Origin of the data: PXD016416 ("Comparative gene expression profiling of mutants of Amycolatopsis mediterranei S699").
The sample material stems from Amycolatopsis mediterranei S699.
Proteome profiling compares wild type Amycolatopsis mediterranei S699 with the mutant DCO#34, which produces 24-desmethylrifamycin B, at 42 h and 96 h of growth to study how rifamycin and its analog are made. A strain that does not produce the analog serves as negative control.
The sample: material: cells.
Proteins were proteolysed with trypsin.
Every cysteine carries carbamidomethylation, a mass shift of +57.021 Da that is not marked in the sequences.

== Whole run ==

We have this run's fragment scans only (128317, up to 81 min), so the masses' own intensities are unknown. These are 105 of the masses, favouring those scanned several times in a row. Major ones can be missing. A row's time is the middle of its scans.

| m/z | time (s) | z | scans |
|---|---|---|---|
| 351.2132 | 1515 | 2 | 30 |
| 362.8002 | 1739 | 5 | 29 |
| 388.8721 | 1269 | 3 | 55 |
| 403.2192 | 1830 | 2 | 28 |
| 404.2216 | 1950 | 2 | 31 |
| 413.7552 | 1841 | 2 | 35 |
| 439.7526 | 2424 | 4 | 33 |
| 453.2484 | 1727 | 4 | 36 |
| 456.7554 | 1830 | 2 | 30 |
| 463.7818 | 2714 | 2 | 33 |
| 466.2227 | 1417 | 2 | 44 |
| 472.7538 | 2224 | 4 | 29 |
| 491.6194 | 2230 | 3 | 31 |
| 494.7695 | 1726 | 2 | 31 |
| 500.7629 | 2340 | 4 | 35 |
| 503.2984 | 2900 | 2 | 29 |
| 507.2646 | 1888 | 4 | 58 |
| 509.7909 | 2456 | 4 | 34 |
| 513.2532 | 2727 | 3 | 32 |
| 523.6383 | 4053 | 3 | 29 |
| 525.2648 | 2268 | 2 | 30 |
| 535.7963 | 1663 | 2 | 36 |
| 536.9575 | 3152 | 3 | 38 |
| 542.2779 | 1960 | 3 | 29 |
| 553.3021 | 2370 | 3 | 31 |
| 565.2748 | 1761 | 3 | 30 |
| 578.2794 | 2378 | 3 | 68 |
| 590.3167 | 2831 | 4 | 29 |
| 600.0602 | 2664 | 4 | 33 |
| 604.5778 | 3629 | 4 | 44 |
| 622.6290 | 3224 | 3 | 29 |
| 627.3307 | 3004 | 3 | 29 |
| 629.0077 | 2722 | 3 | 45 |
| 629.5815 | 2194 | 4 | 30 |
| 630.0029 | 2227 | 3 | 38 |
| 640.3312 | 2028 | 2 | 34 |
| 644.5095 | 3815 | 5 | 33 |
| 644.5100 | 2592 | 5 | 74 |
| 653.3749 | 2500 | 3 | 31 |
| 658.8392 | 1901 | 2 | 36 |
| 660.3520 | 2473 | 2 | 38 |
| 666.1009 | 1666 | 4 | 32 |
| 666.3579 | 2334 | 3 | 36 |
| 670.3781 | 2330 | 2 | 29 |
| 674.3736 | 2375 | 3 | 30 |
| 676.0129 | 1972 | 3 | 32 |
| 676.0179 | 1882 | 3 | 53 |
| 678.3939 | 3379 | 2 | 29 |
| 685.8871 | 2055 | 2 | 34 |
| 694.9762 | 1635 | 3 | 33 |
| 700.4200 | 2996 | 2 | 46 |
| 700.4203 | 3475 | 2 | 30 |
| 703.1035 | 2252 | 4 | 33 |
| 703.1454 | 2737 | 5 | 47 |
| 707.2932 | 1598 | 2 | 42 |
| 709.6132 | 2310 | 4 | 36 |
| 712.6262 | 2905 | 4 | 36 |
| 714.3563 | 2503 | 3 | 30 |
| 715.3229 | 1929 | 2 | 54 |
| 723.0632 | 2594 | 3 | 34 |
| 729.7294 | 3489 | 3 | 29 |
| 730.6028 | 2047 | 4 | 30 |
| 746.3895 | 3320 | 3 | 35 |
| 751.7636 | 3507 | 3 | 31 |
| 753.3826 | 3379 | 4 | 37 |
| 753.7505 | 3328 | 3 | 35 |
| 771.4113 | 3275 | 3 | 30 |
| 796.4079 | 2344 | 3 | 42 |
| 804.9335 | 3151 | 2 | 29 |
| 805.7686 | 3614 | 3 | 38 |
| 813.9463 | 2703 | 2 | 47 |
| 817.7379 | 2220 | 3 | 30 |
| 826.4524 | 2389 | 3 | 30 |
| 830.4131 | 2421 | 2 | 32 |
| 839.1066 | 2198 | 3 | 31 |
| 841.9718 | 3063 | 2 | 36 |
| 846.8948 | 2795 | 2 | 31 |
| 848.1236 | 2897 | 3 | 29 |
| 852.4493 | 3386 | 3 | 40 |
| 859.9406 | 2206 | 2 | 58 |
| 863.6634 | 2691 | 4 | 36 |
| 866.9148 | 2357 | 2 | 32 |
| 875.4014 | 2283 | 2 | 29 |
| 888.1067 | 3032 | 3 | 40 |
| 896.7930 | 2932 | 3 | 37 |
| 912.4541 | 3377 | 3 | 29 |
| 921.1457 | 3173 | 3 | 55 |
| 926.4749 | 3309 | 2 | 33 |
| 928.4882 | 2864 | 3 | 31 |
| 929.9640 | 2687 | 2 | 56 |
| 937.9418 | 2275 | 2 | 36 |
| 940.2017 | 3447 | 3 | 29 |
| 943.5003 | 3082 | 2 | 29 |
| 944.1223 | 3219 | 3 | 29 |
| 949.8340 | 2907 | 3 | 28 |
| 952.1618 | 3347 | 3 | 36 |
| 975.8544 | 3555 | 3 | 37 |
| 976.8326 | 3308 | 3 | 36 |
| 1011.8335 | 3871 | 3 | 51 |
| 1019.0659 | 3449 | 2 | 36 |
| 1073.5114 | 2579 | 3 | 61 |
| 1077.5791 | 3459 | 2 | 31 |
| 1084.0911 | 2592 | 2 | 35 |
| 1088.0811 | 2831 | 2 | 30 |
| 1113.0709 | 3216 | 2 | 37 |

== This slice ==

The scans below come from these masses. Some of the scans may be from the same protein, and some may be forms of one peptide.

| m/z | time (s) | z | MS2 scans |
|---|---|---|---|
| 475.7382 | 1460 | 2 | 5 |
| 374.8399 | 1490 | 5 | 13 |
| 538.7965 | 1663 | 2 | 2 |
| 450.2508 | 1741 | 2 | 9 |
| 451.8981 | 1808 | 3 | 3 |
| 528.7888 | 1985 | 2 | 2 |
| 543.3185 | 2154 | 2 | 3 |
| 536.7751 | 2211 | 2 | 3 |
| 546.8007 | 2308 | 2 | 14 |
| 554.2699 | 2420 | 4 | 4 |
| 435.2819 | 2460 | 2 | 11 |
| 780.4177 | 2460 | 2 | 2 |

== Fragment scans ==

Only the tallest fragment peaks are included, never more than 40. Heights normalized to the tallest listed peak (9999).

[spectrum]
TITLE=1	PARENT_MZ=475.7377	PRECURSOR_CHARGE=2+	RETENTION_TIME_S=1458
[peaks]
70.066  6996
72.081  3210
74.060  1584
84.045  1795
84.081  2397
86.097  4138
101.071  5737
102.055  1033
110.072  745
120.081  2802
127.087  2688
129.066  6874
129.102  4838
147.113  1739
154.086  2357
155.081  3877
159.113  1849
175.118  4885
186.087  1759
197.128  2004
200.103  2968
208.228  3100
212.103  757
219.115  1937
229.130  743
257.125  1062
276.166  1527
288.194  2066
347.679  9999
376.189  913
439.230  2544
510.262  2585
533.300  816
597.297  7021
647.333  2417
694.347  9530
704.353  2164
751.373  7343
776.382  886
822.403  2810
Proposed sequence: GAAGPSAYTR, firm, 99%
Peak assignments:
imm. P: 70.066
imm. T: 74.060
a2+: 101.071
GP-CO internal: 127.087
b2+: 129.066
GP internal: 155.081
y1+: 175.118
b3+: 200.103
a4+: 229.130
b4+: 257.125
y2+: 276.166
y6++: 347.679
y7++: 376.189
y3+: 439.230
y4+: 510.262
y5+: 597.297
y6+: 694.347
y7+: 751.373
y8+: 822.403

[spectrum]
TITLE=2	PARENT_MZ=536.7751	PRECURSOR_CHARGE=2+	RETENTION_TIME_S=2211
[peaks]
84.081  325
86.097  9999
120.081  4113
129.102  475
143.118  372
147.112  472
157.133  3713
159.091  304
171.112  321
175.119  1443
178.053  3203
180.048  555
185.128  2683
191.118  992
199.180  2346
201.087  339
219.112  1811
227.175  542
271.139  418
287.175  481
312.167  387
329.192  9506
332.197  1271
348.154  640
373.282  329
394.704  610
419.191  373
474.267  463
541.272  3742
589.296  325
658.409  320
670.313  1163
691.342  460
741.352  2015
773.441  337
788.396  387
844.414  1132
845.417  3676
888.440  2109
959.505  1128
Proposed sequence: ALFAEPDPGR, firm, 99%
Peak assignments:
imm. L/I: 86.097
imm. F: 120.081
a2+: 157.133
y1+: 175.119
b2+: 185.128
FA-CO internal: 191.118
AE internal: 201.087
FA internal: 219.112
y5++: 271.139
y3-NH3+: 312.167
y3+: 329.192
b3+: 332.197
FAE internal: 348.154
y5+: 541.272
y6+: 670.313
y7+: 741.352

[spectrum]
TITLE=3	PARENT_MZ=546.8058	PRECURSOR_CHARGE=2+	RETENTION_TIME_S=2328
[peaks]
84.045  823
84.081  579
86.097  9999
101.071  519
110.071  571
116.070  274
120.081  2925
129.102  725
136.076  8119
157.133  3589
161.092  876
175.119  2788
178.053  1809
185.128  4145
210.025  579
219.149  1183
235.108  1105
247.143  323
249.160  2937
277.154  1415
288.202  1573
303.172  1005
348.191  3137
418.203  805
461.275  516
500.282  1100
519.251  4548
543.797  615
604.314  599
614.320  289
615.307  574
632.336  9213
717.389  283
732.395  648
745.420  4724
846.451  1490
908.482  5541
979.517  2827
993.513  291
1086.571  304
Proposed sequence: IAYLLTQDR, firm, 99%
Peak assignments:
imm. Q-NH3: 84.045
imm. L/I: 86.097
imm. Q: 101.071
imm. Y: 136.076
a2+: 157.133
y1+: 175.119
b2+: 185.128
AY internal: 235.108
YL-CO internal: 249.160
YL internal: 277.154
b3+: 348.191
y3+: 418.203
b4+: 461.275
y4+: 519.251
y5-H2O+: 614.320
y5-NH3+: 615.307
y5+: 632.336
y6+: 745.420
y7+: 908.482
y8+: 979.517

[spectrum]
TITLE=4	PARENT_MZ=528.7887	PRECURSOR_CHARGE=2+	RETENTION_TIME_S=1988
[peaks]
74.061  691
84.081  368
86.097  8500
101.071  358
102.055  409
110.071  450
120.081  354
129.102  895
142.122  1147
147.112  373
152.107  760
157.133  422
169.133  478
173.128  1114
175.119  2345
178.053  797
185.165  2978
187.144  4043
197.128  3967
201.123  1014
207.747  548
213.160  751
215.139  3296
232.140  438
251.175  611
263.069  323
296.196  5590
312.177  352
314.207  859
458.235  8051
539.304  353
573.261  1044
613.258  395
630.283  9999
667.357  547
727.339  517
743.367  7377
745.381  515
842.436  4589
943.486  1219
Proposed sequence: LTVIGDGPER, firm, 99%
Peak assignments:
imm. T: 74.061
imm. L/I: 86.097
imm. E: 102.055
TV-CO internal: 173.128
y1+: 175.119
VI-CO internal: 185.165
a2+: 187.144
b2-H2O+: 197.128
TV internal: 201.123
VI internal: 213.160
b2+: 215.139
b3-H2O+: 296.196
b3+: 314.207
y4+: 458.235
y5+: 573.261
y6-NH3+: 613.258
y6+: 630.283
y7+: 743.367
y8+: 842.436
y9+: 943.486

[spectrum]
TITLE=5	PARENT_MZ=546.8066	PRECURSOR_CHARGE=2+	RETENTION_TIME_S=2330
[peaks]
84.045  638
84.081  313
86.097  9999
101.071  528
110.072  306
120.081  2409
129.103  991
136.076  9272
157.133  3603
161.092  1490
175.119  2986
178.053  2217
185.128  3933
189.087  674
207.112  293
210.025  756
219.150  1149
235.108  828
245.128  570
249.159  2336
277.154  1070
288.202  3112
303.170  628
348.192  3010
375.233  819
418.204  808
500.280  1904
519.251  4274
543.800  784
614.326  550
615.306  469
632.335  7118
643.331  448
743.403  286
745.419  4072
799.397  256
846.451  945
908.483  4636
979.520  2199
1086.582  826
The same precursor as scan 3 and at about the same time. The peaks in common include scan 3's b3+, y1+, y3+, y4+, y5+, y6+, y7+ and y8+.
Proposed sequence: IAYLLTQDR, firm, 99%
Peak assignments:
imm. Q-NH3: 84.045
imm. L/I: 86.097
imm. Q: 101.071
imm. Y: 136.076
a2+: 157.133
y1+: 175.119
b2+: 185.128
AY-CO internal: 207.112
AY internal: 235.108
YL-CO internal: 249.159
YL internal: 277.154
b3+: 348.192
y3+: 418.204
y4+: 519.251
y5-H2O+: 614.326
y5-NH3+: 615.306
y5+: 632.335
y6+: 745.419
y7+: 908.483
y8+: 979.520

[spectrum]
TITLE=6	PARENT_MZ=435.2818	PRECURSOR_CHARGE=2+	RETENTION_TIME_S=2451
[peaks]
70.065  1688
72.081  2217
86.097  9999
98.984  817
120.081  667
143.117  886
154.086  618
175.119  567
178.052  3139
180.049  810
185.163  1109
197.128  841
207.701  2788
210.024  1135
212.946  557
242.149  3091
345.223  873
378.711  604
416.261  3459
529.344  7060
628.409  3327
Proposed sequence: AGLVIAGLR, firm, 99%
Peak assignments:
imm. V: 72.081
imm. L/I: 86.097
y1+: 175.119
b3+: 242.149
y3+: 345.223
y4+: 416.261
y5+: 529.344
y6+: 628.409

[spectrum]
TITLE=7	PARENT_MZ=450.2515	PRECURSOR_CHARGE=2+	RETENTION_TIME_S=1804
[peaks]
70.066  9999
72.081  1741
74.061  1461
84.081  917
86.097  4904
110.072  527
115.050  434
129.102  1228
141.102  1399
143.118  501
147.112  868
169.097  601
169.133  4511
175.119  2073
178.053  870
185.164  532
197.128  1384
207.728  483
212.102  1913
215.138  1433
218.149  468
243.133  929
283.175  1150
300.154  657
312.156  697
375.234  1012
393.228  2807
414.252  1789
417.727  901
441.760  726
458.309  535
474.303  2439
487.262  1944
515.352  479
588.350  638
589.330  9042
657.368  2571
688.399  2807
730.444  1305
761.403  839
Proposed sequence: GGPVDVTVR, firm, 99%
Peak assignments:
imm. P: 70.066
imm. V: 72.081
imm. T: 74.061
b2+: 115.050
PV-CO internal: 169.133
y1+: 175.119
PV internal: 197.128
b3+: 212.102
PVD internal: 312.156
y3+: 375.234
y7++: 393.228
y4+: 474.303
y5+: 589.330
y6+: 688.399

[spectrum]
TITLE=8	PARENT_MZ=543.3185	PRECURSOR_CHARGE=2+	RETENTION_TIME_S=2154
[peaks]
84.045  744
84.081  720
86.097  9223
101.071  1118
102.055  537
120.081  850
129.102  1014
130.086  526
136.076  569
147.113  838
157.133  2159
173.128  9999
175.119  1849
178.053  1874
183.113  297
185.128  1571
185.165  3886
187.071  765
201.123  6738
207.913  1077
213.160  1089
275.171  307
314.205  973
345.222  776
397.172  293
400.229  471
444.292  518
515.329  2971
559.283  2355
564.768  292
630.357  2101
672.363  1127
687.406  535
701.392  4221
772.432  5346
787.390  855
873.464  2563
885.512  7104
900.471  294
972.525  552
Proposed sequence: TVLAADAVVAR, firm, 99%
Peak assignments:
imm. L/I: 86.097
LA-CO internal: 157.133
a2+: 173.128
y1+: 175.119
b2-H2O+: 183.113
LA internal: 185.128
VL-CO internal: 185.165
b2+: 201.123
VL internal: 213.160
b3+: 314.205
y3+: 345.222
y4+: 444.292
y5+: 515.329
y6+: 630.357
y7+: 701.392
y8+: 772.432
y9+: 885.512
Probably mixed in: EGLDIGPETR (2+, m/z 543.78): b2+ 187.071, y5+ 559.283, y6+ 672.363, y7+ 787.390, y8+ 900.471

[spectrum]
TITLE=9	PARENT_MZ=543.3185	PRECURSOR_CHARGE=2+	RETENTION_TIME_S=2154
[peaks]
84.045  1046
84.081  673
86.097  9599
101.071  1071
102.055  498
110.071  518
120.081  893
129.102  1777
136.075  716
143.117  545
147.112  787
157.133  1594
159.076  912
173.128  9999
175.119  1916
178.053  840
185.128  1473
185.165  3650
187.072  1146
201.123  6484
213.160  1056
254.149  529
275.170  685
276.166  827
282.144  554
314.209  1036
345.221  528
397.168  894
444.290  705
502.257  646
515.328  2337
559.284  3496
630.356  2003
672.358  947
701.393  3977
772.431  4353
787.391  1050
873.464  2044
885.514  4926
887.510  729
The same precursor as scan 8 and at about the same time. Recurring here: scan 8's y1+, y3+, y4+, y5+, y6+, y7+, y8+ and y9+.
Proposed sequence: TVLAADAVVAR, firm, 99%
Peak assignments:
imm. L/I: 86.097
LA-CO internal: 157.133
AD-CO internal: 159.076
a2+: 173.128
y1+: 175.119
LA internal: 185.128
VL-CO internal: 185.165
AD internal: 187.072
b2+: 201.123
VL internal: 213.160
b3+: 314.209
y3+: 345.221
y4+: 444.290
y5+: 515.328
y6+: 630.356
y7+: 701.393
y8+: 772.431
y9+: 885.514

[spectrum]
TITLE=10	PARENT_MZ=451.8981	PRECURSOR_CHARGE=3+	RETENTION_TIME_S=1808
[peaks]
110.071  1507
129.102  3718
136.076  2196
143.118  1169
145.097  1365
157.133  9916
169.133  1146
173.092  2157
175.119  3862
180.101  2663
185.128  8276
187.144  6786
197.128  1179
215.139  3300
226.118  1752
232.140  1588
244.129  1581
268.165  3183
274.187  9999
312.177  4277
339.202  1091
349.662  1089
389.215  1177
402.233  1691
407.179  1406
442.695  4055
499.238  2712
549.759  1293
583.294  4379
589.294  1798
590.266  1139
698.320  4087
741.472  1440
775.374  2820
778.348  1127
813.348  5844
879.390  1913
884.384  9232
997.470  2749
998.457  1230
Proposed sequence: LAATLADDGHDVR, firm, 99%
Peak assignments:
imm. H: 110.071
AT-CO internal: 145.097
a2+: 157.133
AT internal: 173.092
y1+: 175.119
b2+: 185.128
TL-CO internal: 187.144
TL-H2O internal: 197.128
TL internal: 215.139
AAT-H2O internal: 226.118
AAT internal: 244.129
y2+: 274.187
b4-H2O+: 339.202
y6++: 349.662
y3+: 389.215
y7++: 407.179
y8++: 442.695
y9++: 499.238
y10++: 549.759
y5+: 583.294
y6+: 698.320
y7+: 813.348
y8+: 884.384
y9+: 997.470

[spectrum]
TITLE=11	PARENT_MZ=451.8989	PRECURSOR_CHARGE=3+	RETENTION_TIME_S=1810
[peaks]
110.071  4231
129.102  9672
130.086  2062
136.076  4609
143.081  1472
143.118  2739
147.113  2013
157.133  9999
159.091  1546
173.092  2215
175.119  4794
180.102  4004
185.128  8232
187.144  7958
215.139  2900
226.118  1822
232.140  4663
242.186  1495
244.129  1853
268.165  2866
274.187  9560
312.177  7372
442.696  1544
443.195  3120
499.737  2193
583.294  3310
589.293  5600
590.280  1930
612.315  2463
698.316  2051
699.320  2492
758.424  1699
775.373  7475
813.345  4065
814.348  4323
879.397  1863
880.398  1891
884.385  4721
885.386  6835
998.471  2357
The same precursor as scan 10 and at about the same time. Shared peaks include that scan's b2+, y1+, y2+, y5+, y6+, y7+, y8+ and y8++.
Proposed sequence: LAATLADDGHDVR, firm, 99%
Peak assignments:
imm. H: 110.071
a2+: 157.133
y1+: 175.119
b2+: 185.128
AAT-H2O internal: 226.118
AAT internal: 244.129
y2+: 274.187
y8++: 442.696
y5+: 583.294
b12++: 590.280
y6+: 698.316
y7+: 813.345
y8+: 884.385

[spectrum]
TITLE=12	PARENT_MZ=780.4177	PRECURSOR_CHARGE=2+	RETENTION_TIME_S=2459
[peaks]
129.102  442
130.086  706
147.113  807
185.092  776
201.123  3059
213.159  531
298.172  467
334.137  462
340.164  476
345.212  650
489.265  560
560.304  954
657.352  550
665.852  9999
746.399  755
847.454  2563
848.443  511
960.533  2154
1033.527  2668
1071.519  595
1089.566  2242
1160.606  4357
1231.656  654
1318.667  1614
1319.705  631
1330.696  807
Proposed sequence: AGISAAELTSVAGSPTK, firm, 99%
Peak assignments:
y1-H2O+: 129.102
y1-NH3+: 130.086
y1+: 147.113
SP internal: 185.092
IS internal: 201.123
y3+: 345.212
y5+: 489.265
y6+: 560.304
y8+: 746.399
y9+: 847.454
y10+: 960.533
y11+: 1089.566
y12+: 1160.606
y13+: 1231.656
y14+: 1318.667

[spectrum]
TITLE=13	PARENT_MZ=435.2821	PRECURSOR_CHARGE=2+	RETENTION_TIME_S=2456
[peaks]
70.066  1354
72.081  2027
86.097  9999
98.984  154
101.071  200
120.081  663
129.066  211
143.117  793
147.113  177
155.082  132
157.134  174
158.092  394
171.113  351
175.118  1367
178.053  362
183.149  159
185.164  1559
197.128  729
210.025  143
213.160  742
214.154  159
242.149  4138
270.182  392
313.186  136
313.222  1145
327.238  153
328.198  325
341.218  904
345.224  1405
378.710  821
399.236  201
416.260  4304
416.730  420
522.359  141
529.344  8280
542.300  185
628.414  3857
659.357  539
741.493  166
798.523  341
The same precursor as scan 6 and at about the same time. Recurring here: scan 6's b3+, y1+, y3+, y4+, y5+ and y6+.
Proposed sequence: AGLVIAGLR, firm, 99%
Peak assignments:
imm. V: 72.081
imm. L/I: 86.097
a2+: 101.071
b2+: 129.066
GL-CO internal: 143.117
y1-NH3+: 158.092
GL internal: 171.113
y1+: 175.118
LV-CO internal: 185.164
LV internal: 213.160
a3+: 214.154
b3+: 242.149
GLV internal: 270.182
a4+: 313.222
y3-NH3+: 328.198
b4+: 341.218
y3+: 345.224
y4-NH3+: 399.236
y4+: 416.260
y5+: 529.344
y6+: 628.414
y7+: 741.493
y8+: 798.523

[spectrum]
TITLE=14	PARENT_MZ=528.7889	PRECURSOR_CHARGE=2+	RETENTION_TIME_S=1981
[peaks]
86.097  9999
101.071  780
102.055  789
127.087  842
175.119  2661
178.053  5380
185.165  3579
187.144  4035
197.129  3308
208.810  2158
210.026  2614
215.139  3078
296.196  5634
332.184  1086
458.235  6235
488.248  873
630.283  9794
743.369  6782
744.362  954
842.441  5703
Same precursor as scan 4 and at about the same time. Shared peaks include scan 4's b2+, y1+, y4+, y6+, y7+ and y8+.
Proposed sequence: LTVIGDGPER, firm, 99%
Peak assignments:
imm. L/I: 86.097
imm. E: 102.055
y1+: 175.119
a2+: 187.144
b2-H2O+: 197.129
b2+: 215.139
b3-H2O+: 296.196
y4+: 458.235
y6+: 630.283
y7+: 743.369
y8+: 842.441

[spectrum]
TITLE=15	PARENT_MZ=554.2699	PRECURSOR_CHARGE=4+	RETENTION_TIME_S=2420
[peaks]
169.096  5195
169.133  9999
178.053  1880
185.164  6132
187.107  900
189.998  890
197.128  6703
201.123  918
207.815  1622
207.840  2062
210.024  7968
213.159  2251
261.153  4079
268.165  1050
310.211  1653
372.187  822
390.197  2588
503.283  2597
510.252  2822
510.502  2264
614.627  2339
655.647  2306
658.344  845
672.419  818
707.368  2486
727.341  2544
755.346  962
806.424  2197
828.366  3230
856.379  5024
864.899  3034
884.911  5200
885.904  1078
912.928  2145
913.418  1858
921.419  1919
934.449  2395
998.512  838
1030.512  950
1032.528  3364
Proposed sequence: no peptide assigned

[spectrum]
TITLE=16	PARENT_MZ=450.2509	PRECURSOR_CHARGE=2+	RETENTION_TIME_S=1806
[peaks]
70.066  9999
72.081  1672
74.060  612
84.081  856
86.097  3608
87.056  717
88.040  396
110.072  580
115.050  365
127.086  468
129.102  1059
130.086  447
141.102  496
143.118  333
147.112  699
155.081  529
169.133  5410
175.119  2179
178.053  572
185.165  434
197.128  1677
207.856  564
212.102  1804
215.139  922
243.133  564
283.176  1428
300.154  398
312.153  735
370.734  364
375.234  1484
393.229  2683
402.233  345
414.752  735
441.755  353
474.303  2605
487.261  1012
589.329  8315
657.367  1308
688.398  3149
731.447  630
Same precursor as scan 7 and at about the same time. Recurring here: that scan's b2+, b3+, y1+, y3+, y4+, y5+, y6+ and y7++.
Proposed sequence: GGPVDVTVR, firm, 99%
Peak assignments:
imm. P: 70.066
imm. V: 72.081
imm. T: 74.060
a2+: 87.056
imm. D: 88.040
b2+: 115.050
GP-CO internal: 127.086
GP internal: 155.081
PV-CO internal: 169.133
y1+: 175.119
PV internal: 197.128
b3+: 212.102
PVD internal: 312.153
y3+: 375.234
y7++: 393.229
y4+: 474.303
y5+: 589.329
y6+: 688.398

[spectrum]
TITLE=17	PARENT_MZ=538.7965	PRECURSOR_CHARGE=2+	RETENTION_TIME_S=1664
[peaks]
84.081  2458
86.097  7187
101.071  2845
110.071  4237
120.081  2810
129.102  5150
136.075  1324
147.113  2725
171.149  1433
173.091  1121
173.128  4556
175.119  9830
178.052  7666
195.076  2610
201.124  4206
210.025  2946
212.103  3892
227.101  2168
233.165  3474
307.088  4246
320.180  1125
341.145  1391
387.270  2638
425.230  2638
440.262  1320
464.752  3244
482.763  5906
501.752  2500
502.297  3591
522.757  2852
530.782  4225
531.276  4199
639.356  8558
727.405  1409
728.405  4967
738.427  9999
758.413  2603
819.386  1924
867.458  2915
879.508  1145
Proposed sequence: unidentified

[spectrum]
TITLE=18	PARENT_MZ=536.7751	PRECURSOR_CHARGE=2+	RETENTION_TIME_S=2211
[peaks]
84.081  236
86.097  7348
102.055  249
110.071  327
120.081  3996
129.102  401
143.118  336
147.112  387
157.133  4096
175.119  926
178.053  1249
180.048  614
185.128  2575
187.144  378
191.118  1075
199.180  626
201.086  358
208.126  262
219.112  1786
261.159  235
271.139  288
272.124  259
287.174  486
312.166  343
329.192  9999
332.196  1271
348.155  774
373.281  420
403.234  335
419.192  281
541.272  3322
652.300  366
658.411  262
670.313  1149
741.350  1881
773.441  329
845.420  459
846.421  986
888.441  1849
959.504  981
Same precursor as scan 2 and at about the same time. Recurring here: that scan's b2+, b3+, y1+, y3+, y5+, y5++, y6+ and y7+.
Proposed sequence: ALFAEPDPGR, firm, 99%
Peak assignments:
imm. L/I: 86.097
imm. E: 102.055
imm. F: 120.081
a2+: 157.133
y1+: 175.119
b2+: 185.128
FA-CO internal: 191.118
AE internal: 201.086
FA internal: 219.112
LF internal: 261.159
y5++: 271.139
y3-NH3+: 312.166
y3+: 329.192
b3+: 332.196
FAE internal: 348.155
b4+: 403.234
y5+: 541.272
y6-H2O+: 652.300
y6+: 670.313
y7+: 741.350

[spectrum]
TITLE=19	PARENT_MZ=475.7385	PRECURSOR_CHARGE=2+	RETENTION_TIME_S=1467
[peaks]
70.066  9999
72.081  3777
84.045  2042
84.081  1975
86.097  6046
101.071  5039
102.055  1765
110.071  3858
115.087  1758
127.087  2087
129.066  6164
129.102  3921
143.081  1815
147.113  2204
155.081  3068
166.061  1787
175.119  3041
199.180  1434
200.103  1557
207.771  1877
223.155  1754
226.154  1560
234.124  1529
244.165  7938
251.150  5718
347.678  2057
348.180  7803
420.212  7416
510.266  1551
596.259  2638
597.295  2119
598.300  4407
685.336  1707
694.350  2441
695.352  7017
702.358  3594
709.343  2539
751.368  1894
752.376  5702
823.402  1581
Same precursor as scan 1 and at about the same time. Shared peaks include that scan's b2+, b3+, y1+, y4+, y5+, y6+, y6++ and y7+.
Proposed sequence: GAAGPSAYTR, firm, 99%
Peak assignments:
imm. P: 70.066
a2+: 101.071
b2+: 129.066
y1+: 175.119
b3+: 200.103
y6++: 347.678
y4+: 510.266
y5+: 597.295
y6+: 694.350
y7+: 751.368

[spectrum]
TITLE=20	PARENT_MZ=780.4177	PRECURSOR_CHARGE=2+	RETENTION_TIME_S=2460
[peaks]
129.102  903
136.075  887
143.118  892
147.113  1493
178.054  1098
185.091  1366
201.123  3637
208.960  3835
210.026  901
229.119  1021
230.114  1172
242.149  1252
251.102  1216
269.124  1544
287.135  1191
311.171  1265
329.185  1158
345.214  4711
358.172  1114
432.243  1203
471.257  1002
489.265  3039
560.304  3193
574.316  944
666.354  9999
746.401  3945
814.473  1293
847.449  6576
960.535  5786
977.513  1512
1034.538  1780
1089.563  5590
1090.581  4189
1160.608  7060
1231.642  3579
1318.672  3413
The same precursor as scan 12 and at about the same time. Recurring here: that scan's y6+, y8+, y9+, y10+, y11+, y12+, y13+ and y14+.
Proposed sequence: AGISAAELTSVAGSPTK, firm, 99%
Peak assignments:
y1-H2O+: 129.102
y1+: 147.113
SP internal: 185.091
IS internal: 201.123
SAA internal: 230.114
b3+: 242.149
b4-H2O+: 311.171
b4+: 329.185
y3+: 345.214
y4+: 432.243
b6+: 471.257
y5+: 489.265
y6+: 560.304
y8+: 746.401
y9+: 847.449
y10+: 960.535
y11+: 1089.563
y12+: 1160.608
y13+: 1231.642
y14+: 1318.672

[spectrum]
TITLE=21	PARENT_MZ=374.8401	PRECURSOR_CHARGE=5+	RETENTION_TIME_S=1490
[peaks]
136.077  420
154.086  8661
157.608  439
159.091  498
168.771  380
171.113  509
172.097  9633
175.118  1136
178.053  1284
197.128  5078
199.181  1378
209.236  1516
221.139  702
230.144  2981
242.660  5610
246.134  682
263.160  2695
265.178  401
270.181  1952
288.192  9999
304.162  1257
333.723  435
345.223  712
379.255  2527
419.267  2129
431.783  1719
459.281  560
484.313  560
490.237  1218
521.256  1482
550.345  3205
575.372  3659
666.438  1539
Proposed sequence: unknown

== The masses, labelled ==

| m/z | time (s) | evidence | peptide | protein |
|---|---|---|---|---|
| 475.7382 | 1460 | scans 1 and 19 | GAAGPSAYTR | Glycosyl transferase (A0A9R0P4J2) |
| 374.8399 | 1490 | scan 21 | unknown | - |
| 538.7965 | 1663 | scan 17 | unknown | - |
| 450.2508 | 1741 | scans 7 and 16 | GGPVDVTVR | Glycosyl transferase (A0A9R0P4J2) |
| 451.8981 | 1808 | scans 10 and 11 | LAATLADDGHDVR | Glycosyl transferase (A0A9R0P4J2) |
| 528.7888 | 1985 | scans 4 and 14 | LTVIGDGPER | Glycosyl transferase (A0A9R0P4J2) |
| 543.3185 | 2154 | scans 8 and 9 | TVLAADAVVAR | Glycosyl transferase (A0A9R0P4J2) |
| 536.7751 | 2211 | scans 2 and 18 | ALFAEPDPGR | Glycosyl transferase (A0A9R0P4J2) |
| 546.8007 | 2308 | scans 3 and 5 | IAYLLTQDR | Glycosyl transferase (A0A9R0P4J2) |
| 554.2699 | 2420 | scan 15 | unknown | - |
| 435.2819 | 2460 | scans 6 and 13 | AGLVIAGLR | Glycosyl transferase (A0A9R0P4J2) |
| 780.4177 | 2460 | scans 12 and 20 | AGISAAELTSVAGSPTK | Type VII secretion system protein EccE domain-containing protein (A0A9R0U643) |

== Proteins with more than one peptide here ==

- Scans 1, 2, 3, 4, 5, 6, 7, 8, 9, 10, 11, 13, 14, 16, 18 and 19: 8 peptides of Glycosyl transferase (RAM_38040, A0A9R0P4J2). These scans cover residues 4-34, 87-95, 125-145, 225-234 and 328-337 of its 376 residues.